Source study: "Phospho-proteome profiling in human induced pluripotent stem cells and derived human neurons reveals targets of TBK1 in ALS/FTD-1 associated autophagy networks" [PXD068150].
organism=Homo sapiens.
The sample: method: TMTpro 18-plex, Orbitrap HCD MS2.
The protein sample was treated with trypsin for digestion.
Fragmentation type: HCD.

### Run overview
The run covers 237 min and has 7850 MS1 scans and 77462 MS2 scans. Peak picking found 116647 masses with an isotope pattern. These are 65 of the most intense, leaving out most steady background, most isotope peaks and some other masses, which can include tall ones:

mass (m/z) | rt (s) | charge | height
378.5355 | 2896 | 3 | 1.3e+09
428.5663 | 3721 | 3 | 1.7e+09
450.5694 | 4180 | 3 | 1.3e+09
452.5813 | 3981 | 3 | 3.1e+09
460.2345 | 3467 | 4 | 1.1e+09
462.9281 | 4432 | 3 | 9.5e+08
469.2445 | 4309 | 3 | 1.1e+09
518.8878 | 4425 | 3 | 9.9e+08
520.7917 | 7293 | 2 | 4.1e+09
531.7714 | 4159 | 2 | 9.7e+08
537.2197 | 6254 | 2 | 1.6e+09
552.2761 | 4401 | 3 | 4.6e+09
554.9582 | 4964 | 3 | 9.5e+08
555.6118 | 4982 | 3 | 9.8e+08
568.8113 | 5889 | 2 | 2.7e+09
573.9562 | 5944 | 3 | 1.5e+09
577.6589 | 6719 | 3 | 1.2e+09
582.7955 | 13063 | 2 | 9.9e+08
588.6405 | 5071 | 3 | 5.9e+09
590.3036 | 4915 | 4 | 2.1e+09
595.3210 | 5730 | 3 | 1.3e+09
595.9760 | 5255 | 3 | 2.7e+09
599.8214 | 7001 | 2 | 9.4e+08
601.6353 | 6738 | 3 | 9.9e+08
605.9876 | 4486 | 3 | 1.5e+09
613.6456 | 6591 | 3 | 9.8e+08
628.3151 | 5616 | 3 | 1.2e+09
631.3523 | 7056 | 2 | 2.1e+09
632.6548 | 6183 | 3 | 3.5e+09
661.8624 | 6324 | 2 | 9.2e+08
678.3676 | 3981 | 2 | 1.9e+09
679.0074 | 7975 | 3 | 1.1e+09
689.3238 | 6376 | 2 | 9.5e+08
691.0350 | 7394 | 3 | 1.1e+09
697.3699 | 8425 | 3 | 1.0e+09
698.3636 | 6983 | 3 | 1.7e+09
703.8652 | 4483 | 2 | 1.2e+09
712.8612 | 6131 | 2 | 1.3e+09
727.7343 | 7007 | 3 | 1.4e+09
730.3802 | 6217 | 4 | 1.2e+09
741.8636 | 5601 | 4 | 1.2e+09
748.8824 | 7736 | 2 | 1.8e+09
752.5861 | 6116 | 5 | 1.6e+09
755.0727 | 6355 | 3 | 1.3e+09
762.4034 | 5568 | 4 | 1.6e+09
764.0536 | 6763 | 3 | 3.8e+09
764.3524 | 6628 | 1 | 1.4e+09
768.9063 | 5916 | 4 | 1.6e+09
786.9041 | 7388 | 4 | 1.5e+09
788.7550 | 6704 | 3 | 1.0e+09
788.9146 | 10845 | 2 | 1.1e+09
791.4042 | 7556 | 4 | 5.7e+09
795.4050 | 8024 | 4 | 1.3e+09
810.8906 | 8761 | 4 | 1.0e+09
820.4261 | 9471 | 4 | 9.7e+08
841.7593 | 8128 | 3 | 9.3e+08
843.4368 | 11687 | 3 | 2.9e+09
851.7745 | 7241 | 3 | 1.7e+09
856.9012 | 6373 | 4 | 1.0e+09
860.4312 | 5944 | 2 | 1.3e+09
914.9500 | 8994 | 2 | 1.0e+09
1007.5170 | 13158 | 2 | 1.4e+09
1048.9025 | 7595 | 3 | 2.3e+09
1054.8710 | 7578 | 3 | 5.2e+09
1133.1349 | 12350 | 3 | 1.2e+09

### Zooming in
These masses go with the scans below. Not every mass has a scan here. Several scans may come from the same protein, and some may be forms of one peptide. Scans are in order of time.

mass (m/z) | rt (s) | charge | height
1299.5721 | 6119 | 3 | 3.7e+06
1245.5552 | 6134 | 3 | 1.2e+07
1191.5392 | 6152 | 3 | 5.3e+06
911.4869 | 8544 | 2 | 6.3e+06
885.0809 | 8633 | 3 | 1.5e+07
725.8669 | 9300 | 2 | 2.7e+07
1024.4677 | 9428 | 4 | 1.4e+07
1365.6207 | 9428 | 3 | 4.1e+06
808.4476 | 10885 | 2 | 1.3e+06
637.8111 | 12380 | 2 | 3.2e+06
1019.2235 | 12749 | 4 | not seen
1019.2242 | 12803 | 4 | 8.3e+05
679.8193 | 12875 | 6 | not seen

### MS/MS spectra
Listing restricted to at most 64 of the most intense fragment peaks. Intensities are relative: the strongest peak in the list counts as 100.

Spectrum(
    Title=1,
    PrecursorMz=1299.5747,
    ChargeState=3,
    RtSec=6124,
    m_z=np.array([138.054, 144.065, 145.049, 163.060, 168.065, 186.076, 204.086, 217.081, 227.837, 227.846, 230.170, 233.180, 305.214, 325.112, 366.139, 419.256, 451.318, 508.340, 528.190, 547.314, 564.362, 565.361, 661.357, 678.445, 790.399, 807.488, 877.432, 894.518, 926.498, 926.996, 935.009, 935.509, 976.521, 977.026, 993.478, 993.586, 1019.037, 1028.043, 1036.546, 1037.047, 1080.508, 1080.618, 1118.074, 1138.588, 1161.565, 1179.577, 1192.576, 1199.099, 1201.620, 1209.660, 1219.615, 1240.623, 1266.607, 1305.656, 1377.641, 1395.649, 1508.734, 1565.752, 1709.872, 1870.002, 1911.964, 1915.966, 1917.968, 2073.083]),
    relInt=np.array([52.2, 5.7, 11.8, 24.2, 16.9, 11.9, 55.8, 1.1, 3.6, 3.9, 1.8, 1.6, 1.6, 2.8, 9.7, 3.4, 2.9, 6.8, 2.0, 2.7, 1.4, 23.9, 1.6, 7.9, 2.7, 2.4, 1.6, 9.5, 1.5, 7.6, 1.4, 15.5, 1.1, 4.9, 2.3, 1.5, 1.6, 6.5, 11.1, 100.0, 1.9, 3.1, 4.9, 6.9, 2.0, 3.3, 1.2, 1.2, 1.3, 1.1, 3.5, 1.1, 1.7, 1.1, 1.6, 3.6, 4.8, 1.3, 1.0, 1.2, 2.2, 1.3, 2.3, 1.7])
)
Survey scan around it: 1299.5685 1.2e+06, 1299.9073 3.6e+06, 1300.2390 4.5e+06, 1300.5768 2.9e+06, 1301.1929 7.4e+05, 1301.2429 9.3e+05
Peak annotations: 138.054 [ox HexNAc fragment]; 144.065 [ox HexNAc fragment]; 168.065 [ox HexNAc-2H2O]; 186.076 [ox HexNAc-H2O]; 204.086 [ox HexNAc]; 217.081 [int. ES]; 305.214 [cleaved tag]; 366.139 [ox HexHexNAc]; 419.256 [b1]; 451.318 [y1]; 508.340 [y2]; 528.190 [ox Hex2HexNAc]; 547.314 [b2]; 565.361 [y3]; 661.357 [b3]; 678.445 [y4]; 790.399 [b4]; 807.488 [y5]; 877.432 [b5]; 894.518 [y6]; 935.509 [Y0++]; 993.586 [y7]; 1037.047 [Y1++]; 1080.618 [y8]; 1138.588 [Y2++]; 1192.576 [b8]; 1209.660 [y9]; 1219.615 [Y3++]; 1305.656 [b9]; 1870.002 [Y0]; 2073.083 [Y1]
Plausible peptides:
1. [+304.2071]-NQN[+2026.6870]ESVSEIGGK[+304.2071]: 0.90

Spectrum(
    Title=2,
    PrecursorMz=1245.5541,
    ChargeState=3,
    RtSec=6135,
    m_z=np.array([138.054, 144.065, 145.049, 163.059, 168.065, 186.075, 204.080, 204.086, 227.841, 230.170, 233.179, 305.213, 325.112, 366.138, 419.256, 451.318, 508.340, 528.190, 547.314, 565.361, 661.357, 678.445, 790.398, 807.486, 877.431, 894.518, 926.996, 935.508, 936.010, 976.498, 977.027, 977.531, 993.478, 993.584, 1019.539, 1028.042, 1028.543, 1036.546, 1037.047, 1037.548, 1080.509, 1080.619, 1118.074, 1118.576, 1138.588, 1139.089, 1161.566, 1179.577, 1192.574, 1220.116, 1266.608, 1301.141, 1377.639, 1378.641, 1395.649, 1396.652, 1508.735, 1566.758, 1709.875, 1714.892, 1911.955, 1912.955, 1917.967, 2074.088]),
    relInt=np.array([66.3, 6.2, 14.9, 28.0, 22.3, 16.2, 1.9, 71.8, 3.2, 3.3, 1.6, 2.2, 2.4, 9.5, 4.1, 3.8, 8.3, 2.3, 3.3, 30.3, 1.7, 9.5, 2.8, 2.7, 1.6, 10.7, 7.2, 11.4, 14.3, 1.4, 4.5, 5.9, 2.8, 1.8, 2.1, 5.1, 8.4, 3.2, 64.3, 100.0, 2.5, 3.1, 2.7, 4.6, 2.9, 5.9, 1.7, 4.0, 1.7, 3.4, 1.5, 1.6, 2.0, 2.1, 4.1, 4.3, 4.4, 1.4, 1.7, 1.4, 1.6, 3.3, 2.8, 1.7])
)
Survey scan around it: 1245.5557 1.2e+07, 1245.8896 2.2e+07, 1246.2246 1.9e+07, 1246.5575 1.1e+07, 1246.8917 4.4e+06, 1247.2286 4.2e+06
Peak annotations: 138.054 [ox HexNAc fragment]; 144.065 [ox HexNAc fragment]; 168.065 [ox HexNAc-2H2O]; 186.075 [ox HexNAc-H2O]; 204.086 [ox HexNAc]; 305.213 [cleaved tag]; 366.138 [ox HexHexNAc]; 419.256 [b1]; 451.318 [y1]; 508.340 [y2]; 528.190 [ox Hex2HexNAc]; 547.314 [b2]; 565.361 [y3]; 661.357 [b3]; 678.445 [y4]; 790.398 [b4]; 807.486 [y5]; 877.431 [b5]; 894.518 [y6]; 935.508 [Y0++]; 936.010 [Y0++ M+1]; 976.498 [b6]; 993.584 [y7]; 1037.047 [Y1++]; 1037.548 [Y1++ M+1]; 1080.619 [y8]; 1138.588 [Y2++]; 1139.089 [Y2++ M+1]; 1192.574 [b8]
Plausible peptides:
1. [+304.2071]-NQN[+1864.6342]ESVSEIGGK[+304.2071]: 0.90

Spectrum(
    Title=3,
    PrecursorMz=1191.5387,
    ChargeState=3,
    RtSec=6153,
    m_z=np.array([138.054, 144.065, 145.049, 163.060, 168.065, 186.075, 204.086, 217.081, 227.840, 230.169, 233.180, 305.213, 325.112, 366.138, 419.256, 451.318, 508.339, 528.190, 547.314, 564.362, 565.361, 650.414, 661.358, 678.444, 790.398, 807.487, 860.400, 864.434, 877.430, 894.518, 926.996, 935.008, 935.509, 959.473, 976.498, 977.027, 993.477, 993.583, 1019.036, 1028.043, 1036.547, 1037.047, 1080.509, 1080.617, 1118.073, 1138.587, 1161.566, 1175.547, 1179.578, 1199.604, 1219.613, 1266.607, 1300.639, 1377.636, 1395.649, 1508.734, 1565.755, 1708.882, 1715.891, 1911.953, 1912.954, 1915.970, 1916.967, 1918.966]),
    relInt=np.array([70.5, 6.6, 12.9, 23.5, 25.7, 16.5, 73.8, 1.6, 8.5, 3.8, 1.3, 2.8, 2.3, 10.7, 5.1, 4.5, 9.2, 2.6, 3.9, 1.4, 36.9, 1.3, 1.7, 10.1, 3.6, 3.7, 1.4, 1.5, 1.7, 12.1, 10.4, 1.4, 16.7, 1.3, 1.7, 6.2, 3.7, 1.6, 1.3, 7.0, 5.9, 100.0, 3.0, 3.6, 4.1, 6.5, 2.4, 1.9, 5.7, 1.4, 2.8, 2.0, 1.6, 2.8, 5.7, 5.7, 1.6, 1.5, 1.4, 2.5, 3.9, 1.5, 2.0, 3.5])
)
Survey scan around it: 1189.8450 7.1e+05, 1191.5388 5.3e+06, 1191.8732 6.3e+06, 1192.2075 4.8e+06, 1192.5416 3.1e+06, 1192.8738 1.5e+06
Peak annotations: 138.054 [ox HexNAc fragment]; 144.065 [ox HexNAc fragment]; 168.065 [ox HexNAc-2H2O]; 186.075 [ox HexNAc-H2O]; 204.086 [ox HexNAc]; 217.081 [int. ES]; 305.213 [cleaved tag]; 366.138 [ox HexHexNAc]; 419.256 [b1]; 451.318 [y1]; 508.339 [y2]; 528.190 [ox Hex2HexNAc]; 547.314 [b2]; 565.361 [y3]; 661.358 [b3]; 678.444 [y4]; 790.398 [b4]; 807.487 [y5]; 860.400 [b5-NH3]; 877.430 [b5]; 894.518 [y6]; 935.509 [Y0++]; 959.473 [b6-NH3]; 976.498 [b6]; 993.583 [y7]; 1037.047 [Y1++]; 1080.617 [y8]; 1138.587 [Y2++]; 1175.547 [b8-NH3]; 1219.613 [Y3++]; 1300.639 [Y4++]
Plausible peptides:
1. [+304.2071]-NQN[+1702.5813]ESVSEIGGK[+304.2071]: 0.90

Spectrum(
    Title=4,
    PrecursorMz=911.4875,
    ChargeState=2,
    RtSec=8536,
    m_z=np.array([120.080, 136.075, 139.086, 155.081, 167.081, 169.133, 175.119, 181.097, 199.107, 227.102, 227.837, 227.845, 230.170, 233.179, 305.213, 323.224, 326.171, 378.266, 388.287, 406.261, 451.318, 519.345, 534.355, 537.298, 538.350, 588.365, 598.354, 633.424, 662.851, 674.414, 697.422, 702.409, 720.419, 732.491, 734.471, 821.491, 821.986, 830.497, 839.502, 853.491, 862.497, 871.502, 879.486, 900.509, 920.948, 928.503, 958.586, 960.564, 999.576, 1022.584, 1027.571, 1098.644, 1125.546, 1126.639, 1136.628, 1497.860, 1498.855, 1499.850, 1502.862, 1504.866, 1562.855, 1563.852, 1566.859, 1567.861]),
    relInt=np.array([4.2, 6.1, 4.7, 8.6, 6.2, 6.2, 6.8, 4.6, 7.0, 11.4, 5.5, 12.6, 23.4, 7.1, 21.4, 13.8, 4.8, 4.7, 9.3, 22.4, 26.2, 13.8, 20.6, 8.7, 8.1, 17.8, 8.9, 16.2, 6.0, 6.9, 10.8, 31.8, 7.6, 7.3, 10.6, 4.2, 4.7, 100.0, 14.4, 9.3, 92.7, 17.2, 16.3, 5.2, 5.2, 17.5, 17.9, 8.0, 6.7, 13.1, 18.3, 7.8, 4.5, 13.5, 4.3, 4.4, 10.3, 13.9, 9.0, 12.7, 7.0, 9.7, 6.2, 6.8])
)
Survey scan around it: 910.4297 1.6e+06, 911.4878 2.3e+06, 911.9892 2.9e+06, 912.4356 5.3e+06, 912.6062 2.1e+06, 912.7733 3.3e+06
Peak annotations: 305.213 [cleaved tag]; 326.171 [int. PEV]; 378.266 [a1]; 406.261 [b1]; 451.318 [y1]; 519.345 [b2]; 534.355 [y2-CH4SO]; 588.365 [b3-H3PO4]; 598.354 [y2]; 633.424 [y3-CH4SO]; 697.422 [y3]; 702.409 [b4-H3PO4]; 732.491 [y4-CH4SO]; 862.497 [parent-H3PO4++]; 879.486 [parent-CH4SO++]; 928.503 [b6-H3PO4]; 958.586 [y6-CH4SO]; 1022.584 [y6]; 1027.571 [b7-H3PO4]; 1125.546 [b7]; 1126.639 [b8-H3PO4]; 1136.628 [y7]
Plausible peptides:
1. [+304.2071]-TIS[+79.9663]NPEVVM[+15.9949]K[+304.2071]: 0.99

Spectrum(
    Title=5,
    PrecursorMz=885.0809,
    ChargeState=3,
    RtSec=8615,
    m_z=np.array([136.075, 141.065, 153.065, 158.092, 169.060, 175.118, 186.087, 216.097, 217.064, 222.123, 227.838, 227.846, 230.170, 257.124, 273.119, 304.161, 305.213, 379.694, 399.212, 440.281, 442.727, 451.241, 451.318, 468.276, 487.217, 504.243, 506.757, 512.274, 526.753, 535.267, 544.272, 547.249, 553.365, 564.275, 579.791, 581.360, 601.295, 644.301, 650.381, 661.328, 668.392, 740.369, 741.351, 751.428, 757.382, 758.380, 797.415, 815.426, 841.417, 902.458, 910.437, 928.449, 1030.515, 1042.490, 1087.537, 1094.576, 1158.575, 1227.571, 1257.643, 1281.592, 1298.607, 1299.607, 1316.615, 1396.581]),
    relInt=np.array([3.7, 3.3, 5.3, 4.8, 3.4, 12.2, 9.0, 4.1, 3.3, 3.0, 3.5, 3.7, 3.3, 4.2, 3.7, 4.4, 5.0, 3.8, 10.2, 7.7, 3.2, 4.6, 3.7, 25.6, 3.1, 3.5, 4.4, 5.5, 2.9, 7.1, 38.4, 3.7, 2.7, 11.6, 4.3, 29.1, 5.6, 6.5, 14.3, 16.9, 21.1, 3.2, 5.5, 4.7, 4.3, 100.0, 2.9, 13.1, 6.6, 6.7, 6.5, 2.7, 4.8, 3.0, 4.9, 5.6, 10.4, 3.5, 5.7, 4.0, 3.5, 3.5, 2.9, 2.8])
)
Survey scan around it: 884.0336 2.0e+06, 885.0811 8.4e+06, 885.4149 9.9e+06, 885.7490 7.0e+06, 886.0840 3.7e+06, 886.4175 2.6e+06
Peak annotations: 136.075 [imm(Y)]; 158.092 [y1-NH3]; 175.118 [y1]; 186.087 [int. QG]; 216.097 [int. SQ]; 257.124 [int. QGA]; 273.119 [int. SQG]; 304.161 [y2]; 305.213 [cleaved tag]; 379.694 [y6++]; 440.281 [a1]; 468.276 [b1]; 487.217 [int. PPYE]; 547.249 [y4-NH3]; 553.365 [a2]; 564.275 [y4]; 581.360 [b2]; 644.301 [y5-NH3]; 650.381 [b3-H2O]; 661.328 [y5]; 668.392 [b3]; 740.369 [y6-H2O]; 741.351 [y6-NH3]; 751.428 [b4-CH4SO]; 758.380 [y6]; 797.415 [b4-H2O]; 815.426 [b4]; 841.417 [y7-H3PO4]; 902.458 [b5]; 928.449 [y8-H3PO4]; 1030.515 [b6]; 1042.490 [y9-H3PO4]; 1087.537 [b7]; 1094.576 [b8-CH4SO]; 1158.575 [b8]; 1227.571 [y11-H3PO4]; 1257.643 [b9]; 1298.607 [y12-H3PO4]; 1299.607 [y12-H3PO4 M+1]; 1396.581 [y12]
Plausible peptides:
1. [+304.2071]-YLSM[+15.9949]SQGAVANANST[+79.9663]PPPYER: 0.90
2. [+304.2071]-YLSM[+15.9949]SQGAVANANS[+79.9663]TPPPYER: 0.10
Too few site-determining ions to place the modification firmly.

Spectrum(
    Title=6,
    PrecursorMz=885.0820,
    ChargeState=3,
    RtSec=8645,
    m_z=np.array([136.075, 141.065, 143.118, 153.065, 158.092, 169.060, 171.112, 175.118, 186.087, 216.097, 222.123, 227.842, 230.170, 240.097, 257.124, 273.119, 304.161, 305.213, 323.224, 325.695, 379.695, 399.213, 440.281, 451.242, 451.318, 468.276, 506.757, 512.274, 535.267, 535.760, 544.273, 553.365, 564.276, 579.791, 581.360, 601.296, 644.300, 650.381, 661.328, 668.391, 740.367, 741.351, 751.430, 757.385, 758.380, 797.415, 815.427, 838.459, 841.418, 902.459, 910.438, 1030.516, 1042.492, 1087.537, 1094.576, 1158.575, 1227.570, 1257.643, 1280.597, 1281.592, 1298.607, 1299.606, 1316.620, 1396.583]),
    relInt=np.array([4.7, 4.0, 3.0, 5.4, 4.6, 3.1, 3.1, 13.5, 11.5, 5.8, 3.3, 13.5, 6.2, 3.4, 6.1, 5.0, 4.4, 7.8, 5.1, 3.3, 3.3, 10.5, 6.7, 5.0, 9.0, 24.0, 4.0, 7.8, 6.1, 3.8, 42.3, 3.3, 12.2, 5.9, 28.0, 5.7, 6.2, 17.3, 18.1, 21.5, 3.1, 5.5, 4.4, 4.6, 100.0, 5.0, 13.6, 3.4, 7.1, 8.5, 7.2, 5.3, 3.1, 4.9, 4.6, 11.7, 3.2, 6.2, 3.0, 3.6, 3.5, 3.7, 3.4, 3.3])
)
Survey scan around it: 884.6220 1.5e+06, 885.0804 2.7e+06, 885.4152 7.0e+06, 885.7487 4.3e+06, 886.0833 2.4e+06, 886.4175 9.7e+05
The same precursor as scan 5. The peaks in common include scan 5's b9, y1, y2, y4, y5, y6, y6++ and y12.
Peak annotations: 136.075 [imm(Y)]; 143.118 [int. AV-CO]; 158.092 [y1-NH3]; 171.112 [int. AV]; 175.118 [y1]; 186.087 [int. QG]; 216.097 [int. SQ]; 257.124 [int. QGA]; 273.119 [int. SQG]; 304.161 [y2]; 305.213 [cleaved tag]; 379.695 [y6++]; 440.281 [a1]; 468.276 [b1]; 553.365 [a2]; 564.276 [y4]; 581.360 [b2]; 644.300 [y5-NH3]; 650.381 [b3-H2O]; 661.328 [y5]; 668.391 [b3]; 740.367 [y6-H2O]; 741.351 [y6-NH3]; 751.430 [b4-CH4SO]; 758.380 [y6]; 797.415 [b4-H2O]; 815.427 [b4]; 838.459 [b5-CH4SO]; 841.418 [y7-H3PO4]; 902.459 [b5]; 1030.516 [b6]; 1042.492 [y9-H3PO4]; 1087.537 [b7]; 1094.576 [b8-CH4SO]; 1158.575 [b8]; 1227.570 [y11-H3PO4]; 1257.643 [b9]; 1298.607 [y12-H3PO4]; 1299.606 [y12-H3PO4 M+1]; 1396.583 [y12]
Plausible peptides:
1. [+304.2071]-YLSM[+15.9949]SQGAVANANST[+79.9663]PPPYER: 0.90
2. [+304.2071]-YLSM[+15.9949]SQGAVANANS[+79.9663]TPPPYER: 0.10
Too few site-determining ions to place the modification firmly.

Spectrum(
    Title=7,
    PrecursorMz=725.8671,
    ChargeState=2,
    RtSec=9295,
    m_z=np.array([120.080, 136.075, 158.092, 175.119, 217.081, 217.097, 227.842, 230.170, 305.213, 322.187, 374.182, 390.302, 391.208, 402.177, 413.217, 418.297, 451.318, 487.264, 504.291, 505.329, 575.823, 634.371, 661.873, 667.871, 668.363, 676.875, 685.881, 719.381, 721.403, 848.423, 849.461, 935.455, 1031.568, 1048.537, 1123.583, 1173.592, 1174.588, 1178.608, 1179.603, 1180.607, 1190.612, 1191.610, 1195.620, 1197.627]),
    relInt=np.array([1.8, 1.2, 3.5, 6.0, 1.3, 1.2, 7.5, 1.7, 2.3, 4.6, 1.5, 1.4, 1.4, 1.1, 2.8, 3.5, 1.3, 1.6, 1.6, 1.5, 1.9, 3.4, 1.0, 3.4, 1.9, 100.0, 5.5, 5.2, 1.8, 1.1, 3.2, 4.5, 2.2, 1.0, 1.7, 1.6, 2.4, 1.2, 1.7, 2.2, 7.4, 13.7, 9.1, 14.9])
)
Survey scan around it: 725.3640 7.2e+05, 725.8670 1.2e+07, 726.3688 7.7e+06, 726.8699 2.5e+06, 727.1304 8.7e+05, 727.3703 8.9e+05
Peak annotations: 120.080 [imm(F)]; 158.092 [y1-NH3]; 175.119 [y1]; 217.081 [int. SE]; 305.213 [cleaved tag]; 322.187 [y2]; 390.302 [a1]; 391.208 [y3-H3PO4]; 418.297 [b1]; 504.291 [y4-H3PO4]; 505.329 [b2]; 634.371 [b3]; 676.875 [parent-H3PO4++]; 719.381 [y6-H3PO4]; 721.403 [b4]; 848.423 [y7-H3PO4]; 849.461 [b5]; 935.455 [y8-H3PO4]; 1031.568 [b7-H3PO4]
Plausible peptides:
1. [+304.2071]-LSESQLS[+79.9663]FR: 0.99

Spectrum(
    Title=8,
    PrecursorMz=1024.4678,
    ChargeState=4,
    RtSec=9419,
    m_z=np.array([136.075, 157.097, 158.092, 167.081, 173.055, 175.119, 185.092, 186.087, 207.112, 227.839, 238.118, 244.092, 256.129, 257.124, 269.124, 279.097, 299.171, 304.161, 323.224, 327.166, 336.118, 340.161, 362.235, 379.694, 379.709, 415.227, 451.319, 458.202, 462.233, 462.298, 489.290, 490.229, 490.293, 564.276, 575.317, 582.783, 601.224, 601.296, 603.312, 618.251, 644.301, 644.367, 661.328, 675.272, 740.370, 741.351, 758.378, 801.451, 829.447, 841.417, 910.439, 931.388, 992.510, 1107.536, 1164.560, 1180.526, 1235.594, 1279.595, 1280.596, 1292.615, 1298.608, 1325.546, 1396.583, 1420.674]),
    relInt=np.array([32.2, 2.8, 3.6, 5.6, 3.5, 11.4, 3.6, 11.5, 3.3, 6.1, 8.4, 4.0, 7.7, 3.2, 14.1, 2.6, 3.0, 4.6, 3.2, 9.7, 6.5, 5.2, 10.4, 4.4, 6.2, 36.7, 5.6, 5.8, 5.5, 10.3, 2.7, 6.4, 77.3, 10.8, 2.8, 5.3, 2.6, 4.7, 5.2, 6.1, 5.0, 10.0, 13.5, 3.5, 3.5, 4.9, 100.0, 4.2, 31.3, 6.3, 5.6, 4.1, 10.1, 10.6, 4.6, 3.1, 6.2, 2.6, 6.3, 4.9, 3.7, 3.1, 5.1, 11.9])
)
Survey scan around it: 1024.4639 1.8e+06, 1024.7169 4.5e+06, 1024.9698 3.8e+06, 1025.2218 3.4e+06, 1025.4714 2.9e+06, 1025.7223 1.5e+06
Against scan 6, this peptide measures about 1441.62 Da heavier. Recurring here: scan 6's y1, y2, y4, y5, y6, y6++ and y12.
Peak annotations: 136.075 [imm(Y)]; 157.097 [int. PS-CO]; 158.092 [y1-NH3]; 167.081 [int. PS-H2O]; 173.055 [int. DG]; 175.119 [y1]; 185.092 [int. PS]; 186.087 [int. NA]; 238.118 [int. PSA-H2O]; 244.092 [int. DGA]; 256.129 [int. PSA]; 257.124 [int. AGQ]; 269.124 [int. PGN]; 279.097 [int. YD]; 299.171 [int. GAVA]; 304.161 [y2]; 327.166 [int. PSAA]; 336.118 [int. YDG]; 340.161 [int. PGNA]; 362.235 [b1]; 379.694 [y6++]; 462.298 [a2]; 490.229 [int. PSAAY]; 490.293 [b2]; 564.276 [y4]; 603.312 [int. PSAAYL]; 618.251 [int. PGNAYD]; 644.301 [y5-NH3]; 644.367 [b4]; 661.328 [y5]; 740.370 [y6-H2O]; 741.351 [y6-NH3]; 758.378 [y6]; 801.451 [a6]; 829.447 [b6]; 841.417 [y7-H3PO4]; 992.510 [b7]; 1107.536 [b8]; 1164.560 [b9]; 1235.594 [b10]; 1292.615 [b11]; 1298.608 [y12-H3PO4]; 1325.546 [y11]; 1396.583 [y12]; 1420.674 [b12]
Plausible peptides:
1. [+304.2071]-GQPGNAYDGAGQPSAAYLSM[+15.9949]SQGAVANANST[+79.9663]PPPYER: 0.85
2. [+304.2071]-GQPGNAYDGAGQPSAAYLSM[+15.9949]SQGAVANANS[+79.9663]TPPPYER: 0.10
Too few site-determining ions to place the modification firmly.

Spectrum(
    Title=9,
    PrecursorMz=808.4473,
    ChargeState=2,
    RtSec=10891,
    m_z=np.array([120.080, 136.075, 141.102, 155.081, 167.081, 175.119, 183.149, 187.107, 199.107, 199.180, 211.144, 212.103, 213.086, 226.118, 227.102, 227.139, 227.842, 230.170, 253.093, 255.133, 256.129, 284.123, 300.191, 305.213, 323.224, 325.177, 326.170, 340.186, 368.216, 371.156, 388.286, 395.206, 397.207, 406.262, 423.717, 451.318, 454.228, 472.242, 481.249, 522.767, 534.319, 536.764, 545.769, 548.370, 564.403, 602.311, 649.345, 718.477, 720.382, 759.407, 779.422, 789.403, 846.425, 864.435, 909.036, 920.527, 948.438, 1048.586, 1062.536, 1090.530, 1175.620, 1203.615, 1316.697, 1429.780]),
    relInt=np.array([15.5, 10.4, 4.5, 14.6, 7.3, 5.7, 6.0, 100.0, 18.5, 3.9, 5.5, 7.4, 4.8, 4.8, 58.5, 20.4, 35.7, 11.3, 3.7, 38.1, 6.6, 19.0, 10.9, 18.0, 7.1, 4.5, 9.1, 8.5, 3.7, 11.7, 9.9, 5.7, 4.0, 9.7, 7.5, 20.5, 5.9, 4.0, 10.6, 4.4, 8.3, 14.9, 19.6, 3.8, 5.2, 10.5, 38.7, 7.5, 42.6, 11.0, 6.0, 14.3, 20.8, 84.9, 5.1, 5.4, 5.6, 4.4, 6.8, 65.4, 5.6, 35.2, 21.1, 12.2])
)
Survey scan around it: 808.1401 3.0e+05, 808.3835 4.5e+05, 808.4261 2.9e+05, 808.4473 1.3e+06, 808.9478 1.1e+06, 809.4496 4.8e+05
Peak annotations: 155.081 [int. GP]; 183.149 [int. LP-CO]; 187.107 [y2]; 199.107 [int. PE-CO]; 211.144 [int. LP]; 227.102 [int. PE]; 284.123 [int. GPE]; 300.191 [y3]; 305.213 [cleaved tag]; 340.186 [int. PEL]; 371.156 [int. SGPE]; 397.207 [int. GPEL]; 406.262 [b1]; 534.319 [b2]; 649.345 [b3]; 720.382 [b4]; 789.403 [b5-H2O]; 846.425 [b6-H2O]; 864.435 [b6]; 1062.536 [a8]; 1090.530 [b8]; 1175.620 [a9]; 1203.615 [b9]; 1316.697 [b10]; 1429.780 [b11]
Plausible peptides:
1. [+304.2071]-TQDASGPELILPA: 0.99

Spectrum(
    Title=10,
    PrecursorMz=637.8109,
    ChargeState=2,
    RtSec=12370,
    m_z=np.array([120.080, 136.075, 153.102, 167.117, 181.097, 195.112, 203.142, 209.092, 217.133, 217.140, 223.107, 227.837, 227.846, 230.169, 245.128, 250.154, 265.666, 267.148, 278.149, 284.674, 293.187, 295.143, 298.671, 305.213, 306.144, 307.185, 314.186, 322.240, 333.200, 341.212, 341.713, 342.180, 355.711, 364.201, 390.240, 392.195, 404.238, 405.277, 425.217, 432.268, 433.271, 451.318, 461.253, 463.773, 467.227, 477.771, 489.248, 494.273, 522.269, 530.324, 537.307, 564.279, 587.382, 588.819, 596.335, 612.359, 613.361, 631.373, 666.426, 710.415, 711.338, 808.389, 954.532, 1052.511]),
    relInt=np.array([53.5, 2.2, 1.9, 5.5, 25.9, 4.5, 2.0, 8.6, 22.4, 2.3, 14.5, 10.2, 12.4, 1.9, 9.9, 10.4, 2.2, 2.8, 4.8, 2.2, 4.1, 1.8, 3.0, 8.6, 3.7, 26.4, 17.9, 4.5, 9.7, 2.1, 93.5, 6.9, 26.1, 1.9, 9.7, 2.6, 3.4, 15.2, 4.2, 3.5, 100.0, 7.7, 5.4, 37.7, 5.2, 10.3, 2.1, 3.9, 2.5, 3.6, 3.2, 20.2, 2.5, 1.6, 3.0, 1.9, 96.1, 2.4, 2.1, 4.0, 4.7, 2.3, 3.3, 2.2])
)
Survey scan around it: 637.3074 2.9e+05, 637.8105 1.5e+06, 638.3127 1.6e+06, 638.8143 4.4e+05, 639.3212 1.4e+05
Peak annotations: 120.080 [imm(F)]; 167.117 [int. PP-CO]; 195.112 [int. PP]; 217.133 [int. PF-CO]; 223.107 [y2]; 245.128 [int. PF]; 267.148 [int. FF-CO]; 295.143 [int. FF]; 305.213 [cleaved tag]; 342.180 [int. PPF]; 392.195 [int. PFF]; 405.277 [a1]; 433.271 [b1]; 467.227 [y4]; 489.248 [int. PPFF]; 530.324 [b2]; 564.279 [y5]; 588.819 [parent-H3PO4++]; 613.361 [b3-H3PO4]; 710.415 [b4-H3PO4]; 711.338 [b3]; 808.389 [b4]; 954.532 [b6-H3PO4]; 1052.511 [b6]
Plausible peptides:
1. [+304.2071]-QPT[+79.9663]PPFFG: 0.99

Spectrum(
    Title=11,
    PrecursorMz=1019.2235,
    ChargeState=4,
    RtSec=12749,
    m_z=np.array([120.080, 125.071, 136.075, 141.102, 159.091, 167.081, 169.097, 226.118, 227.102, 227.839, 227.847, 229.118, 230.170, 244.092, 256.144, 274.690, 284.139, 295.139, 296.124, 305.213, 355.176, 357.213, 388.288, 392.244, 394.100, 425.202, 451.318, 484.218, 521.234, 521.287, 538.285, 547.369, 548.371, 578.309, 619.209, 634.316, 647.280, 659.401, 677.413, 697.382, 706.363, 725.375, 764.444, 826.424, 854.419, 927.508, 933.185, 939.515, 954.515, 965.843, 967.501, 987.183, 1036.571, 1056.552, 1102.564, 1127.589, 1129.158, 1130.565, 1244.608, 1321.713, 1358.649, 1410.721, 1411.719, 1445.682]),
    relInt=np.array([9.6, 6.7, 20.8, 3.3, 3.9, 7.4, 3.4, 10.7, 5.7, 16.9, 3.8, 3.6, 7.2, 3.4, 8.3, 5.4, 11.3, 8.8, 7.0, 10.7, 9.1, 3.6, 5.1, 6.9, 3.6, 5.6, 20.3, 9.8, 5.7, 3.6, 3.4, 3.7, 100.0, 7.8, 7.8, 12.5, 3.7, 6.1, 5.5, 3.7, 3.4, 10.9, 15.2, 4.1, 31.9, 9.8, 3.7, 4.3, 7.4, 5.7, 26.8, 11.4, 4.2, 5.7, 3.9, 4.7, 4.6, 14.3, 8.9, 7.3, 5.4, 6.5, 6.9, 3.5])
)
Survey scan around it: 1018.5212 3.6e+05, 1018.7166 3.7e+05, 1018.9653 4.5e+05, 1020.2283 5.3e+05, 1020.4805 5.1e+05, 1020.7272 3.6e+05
Peak annotations: 120.080 [imm(F)]; 136.075 [imm(Y)]; 159.091 [imm(W)]; 226.118 [int. PQ]; 227.102 [int. PE]; 256.144 [int. PW-CO]; 274.690 [y2++]; 284.139 [int. PW]; 305.213 [cleaved tag]; 355.176 [int. PWA]; 392.244 [b1]; 394.100 [int. S[+79.9663]PE]; 451.318 [y1]; 484.218 [int. PWAE]; 521.287 [b2]; 548.371 [y2]; 578.309 [b3]; 647.280 [int. PWAEY]; 659.401 [y3-H2O]; 677.413 [y3]; 697.382 [a4]; 725.375 [b4]; 764.444 [y4]; 826.424 [a5]; 854.419 [b5]; 927.508 [y5]; 967.501 [b6]; 1056.552 [y6]; 1102.564 [a7]; 1127.589 [y7]; 1130.565 [b7]; 1244.608 [b8]; 1358.649 [b9]; 1410.721 [y9]; 1411.719 [y9 M+1]; 1445.682 [b10]
Plausible peptides:
1. [+304.2071]-SEGFELYNNSTQNGS[+79.9663]PESPQLPWAEYSEPK[+304.2071]: 0.40
2. [+304.2071]-SEGFELYNNSTQNGSPES[+79.9663]PQLPWAEYSEPK[+304.2071]: 0.40
3. [+304.2071]-SEGFELYNNST[+79.9663]QNGSPESPQLPWAEYSEPK[+304.2071]: 0.05
Too few site-determining ions to place the modification firmly.

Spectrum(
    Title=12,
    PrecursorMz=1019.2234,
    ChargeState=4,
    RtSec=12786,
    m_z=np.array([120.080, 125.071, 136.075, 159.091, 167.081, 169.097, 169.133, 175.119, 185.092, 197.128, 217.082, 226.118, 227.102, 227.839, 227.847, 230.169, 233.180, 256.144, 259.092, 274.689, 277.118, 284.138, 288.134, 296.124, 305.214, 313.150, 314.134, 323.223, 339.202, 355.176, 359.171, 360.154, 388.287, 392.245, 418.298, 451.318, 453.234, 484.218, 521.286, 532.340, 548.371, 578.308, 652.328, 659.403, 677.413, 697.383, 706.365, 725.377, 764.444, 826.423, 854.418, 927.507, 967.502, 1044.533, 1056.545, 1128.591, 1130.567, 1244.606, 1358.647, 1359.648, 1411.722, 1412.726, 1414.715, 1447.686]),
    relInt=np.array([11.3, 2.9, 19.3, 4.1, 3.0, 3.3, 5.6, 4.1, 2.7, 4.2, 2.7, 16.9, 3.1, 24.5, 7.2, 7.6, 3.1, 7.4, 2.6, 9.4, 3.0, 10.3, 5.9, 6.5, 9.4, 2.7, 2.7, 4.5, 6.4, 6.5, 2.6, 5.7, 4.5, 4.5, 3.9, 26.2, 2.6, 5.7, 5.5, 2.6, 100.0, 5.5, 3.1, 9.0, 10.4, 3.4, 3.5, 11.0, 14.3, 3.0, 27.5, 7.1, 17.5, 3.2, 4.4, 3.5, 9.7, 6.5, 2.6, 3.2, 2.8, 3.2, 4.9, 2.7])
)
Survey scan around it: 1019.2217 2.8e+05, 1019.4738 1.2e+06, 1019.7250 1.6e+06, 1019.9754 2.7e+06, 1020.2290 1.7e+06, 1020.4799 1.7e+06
Peak annotations: 120.080 [imm(F)]; 136.075 [imm(Y)]; 159.091 [imm(W)]; 167.081 [int. SP-H2O]; 185.092 [int. SP]; 217.082 [int. ES]; 226.118 [int. PQ]; 227.102 [int. PE]; 256.144 [int. PW-CO]; 274.689 [y2++]; 277.118 [int. FE]; 284.138 [int. PW]; 296.124 [int. PES-H2O]; 305.214 [cleaved tag]; 313.150 [int. SPQ]; 314.134 [int. PES]; 339.202 [int. PQL]; 355.176 [int. PWA]; 392.245 [b1]; 451.318 [y1]; 484.218 [int. PWAE]; 521.286 [b2]; 548.371 [y2]; 578.308 [b3]; 652.328 [int. PESPQL]; 659.403 [y3-H2O]; 677.413 [y3]; 697.383 [a4]; 725.377 [b4]; 764.444 [y4]; 826.423 [a5]; 854.418 [b5]; 927.507 [y5]; 967.502 [b6]; 1056.545 [y6]; 1130.567 [b7]; 1244.606 [b8]; 1358.647 [b9]; 1359.648 [b9 M+1]
Plausible peptides:
1. [+304.2071]-SEGFELYNNSTQNGS[+79.9663]PESPQLPWAEYSEPK[+304.2071]: 0.40
2. [+304.2071]-SEGFELYNNSTQNGSPES[+79.9663]PQLPWAEYSEPK[+304.2071]: 0.35
3. [+304.2071]-SEGFELYNNS[+79.9663]TQNGSPESPQLPWAEYSEPK[+304.2071]: 0.10
Too few site-determining ions to place the modification firmly.

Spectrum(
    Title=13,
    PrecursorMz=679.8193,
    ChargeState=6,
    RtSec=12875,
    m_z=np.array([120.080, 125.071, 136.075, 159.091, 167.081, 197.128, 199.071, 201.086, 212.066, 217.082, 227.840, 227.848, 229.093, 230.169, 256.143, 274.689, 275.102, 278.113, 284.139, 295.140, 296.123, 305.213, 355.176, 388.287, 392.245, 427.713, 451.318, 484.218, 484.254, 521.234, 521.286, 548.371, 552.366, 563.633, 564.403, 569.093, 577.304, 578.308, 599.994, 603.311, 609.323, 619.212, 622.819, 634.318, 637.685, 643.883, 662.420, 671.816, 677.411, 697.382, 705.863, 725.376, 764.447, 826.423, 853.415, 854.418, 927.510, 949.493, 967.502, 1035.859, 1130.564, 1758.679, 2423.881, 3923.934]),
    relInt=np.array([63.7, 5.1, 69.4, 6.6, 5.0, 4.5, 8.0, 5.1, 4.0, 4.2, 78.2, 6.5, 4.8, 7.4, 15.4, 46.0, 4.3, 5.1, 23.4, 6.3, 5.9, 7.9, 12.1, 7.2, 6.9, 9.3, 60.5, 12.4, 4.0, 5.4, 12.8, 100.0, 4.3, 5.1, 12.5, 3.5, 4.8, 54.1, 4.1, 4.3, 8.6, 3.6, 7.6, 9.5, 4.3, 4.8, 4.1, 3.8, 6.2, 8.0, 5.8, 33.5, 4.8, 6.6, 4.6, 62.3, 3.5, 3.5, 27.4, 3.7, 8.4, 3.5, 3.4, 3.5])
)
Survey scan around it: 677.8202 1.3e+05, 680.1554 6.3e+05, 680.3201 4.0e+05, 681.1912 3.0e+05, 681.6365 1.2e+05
Peak annotations: 120.080 [imm(F)]; 136.075 [imm(Y)]; 159.091 [imm(W)]; 199.071 [int. ES-H2O]; 201.086 [int. AE]; 217.082 [int. ES]; 229.093 [int. NN]; 256.143 [int. PW-CO]; 274.689 [y2++]; 278.113 [int. YN]; 284.139 [int. PW]; 305.213 [cleaved tag]; 355.176 [int. PWA]; 392.245 [b1]; 451.318 [y1]; 484.218 [int. PWAE]; 521.286 [b2]; 548.371 [y2]; 578.308 [b3]; 677.411 [y3]; 697.382 [a4]; 705.863 [y9++]; 725.376 [b4]; 764.447 [y4]; 826.423 [a5]; 854.418 [b5]; 927.510 [y5]; 949.493 [b6-H2O]; 967.502 [b6]; 1130.564 [b7]
Plausible peptides:
1. [+304.2071]-SEGFELYNNSTQNGS[+79.9663]PESPQLPWAEYSEPK[+304.2071]: 0.40
2. [+304.2071]-SEGFELYNNSTQNGSPES[+79.9663]PQLPWAEYSEPK[+304.2071]: 0.35
3. [+304.2071]-SEGFELYNNS[+79.9663]TQNGSPESPQLPWAEYSEPK[+304.2071]: 0.10
4. [+304.2071]-SEGFELYNNST[+79.9663]QNGSPESPQLPWAEYSEPK[+304.2071]: 0.05
Too few site-determining ions to place the modification firmly.

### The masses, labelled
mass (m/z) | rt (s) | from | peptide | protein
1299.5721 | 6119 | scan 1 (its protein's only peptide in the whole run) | [+304.2071]-NQN[+2026.6870]ESVSEIGGK[+304.2071] | SEL1L3 (rests on one peptide)
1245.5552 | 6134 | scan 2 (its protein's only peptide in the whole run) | [+304.2071]-NQN[+1864.6342]ESVSEIGGK[+304.2071] | SEL1L3 (rests on one peptide)
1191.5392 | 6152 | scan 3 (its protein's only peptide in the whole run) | [+304.2071]-NQN[+1702.5813]ESVSEIGGK[+304.2071] | SEL1L3 (rests on one peptide)
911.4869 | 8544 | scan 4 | [+304.2071]-TIS[+79.9663]NPEVVM[+15.9949]K[+304.2071] | AFDN
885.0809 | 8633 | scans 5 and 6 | [+304.2071]-YLSM[+15.9949]SQGAVANANST[+79.9663]PPPYER (site uncertain) | RBM14
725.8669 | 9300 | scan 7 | [+304.2071]-LSESQLS[+79.9663]FR | RBM14
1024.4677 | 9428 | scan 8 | [+304.2071]-GQPGNAYDGAGQPSAAYLSM[+15.9949]SQGAVANANST[+79.9663]PPPYER (site uncertain) | RBM14
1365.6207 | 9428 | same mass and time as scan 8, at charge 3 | [+304.2071]-GQPGNAYDGAGQPSAAYLSM[+15.9949]SQGAVANANST[+79.9663]PPPYER (site uncertain) | RBM14
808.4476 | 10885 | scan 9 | [+304.2071]-TQDASGPELILPA | AFDN
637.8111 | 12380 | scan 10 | [+304.2071]-QPT[+79.9663]PPFFG | RBM14
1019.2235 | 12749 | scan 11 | [+304.2071]-SEGFELYNNSTQNGS[+79.9663]PESPQLPWAEYSEPK[+304.2071] (site uncertain) | AFDN
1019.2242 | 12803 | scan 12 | [+304.2071]-SEGFELYNNSTQNGS[+79.9663]PESPQLPWAEYSEPK[+304.2071] (site uncertain) | AFDN
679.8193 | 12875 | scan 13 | [+304.2071]-SEGFELYNNSTQNGS[+79.9663]PESPQLPWAEYSEPK[+304.2071] (site uncertain) | AFDN

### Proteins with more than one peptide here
- Scans 4, 9, 11, 12 and 13: 3 peptides of Afadin (AFDN, P55196). These scans cover residues 214-223, 591-603 and 1126-1155 of its 1824 residues.
- Scans 5, 6, 7, 8 and 10: 4 peptides of RNA-binding protein 14 (RBM14, Q96PK6). These scans cover residues 204-211, 542-578 and 617-625 of its 669 residues.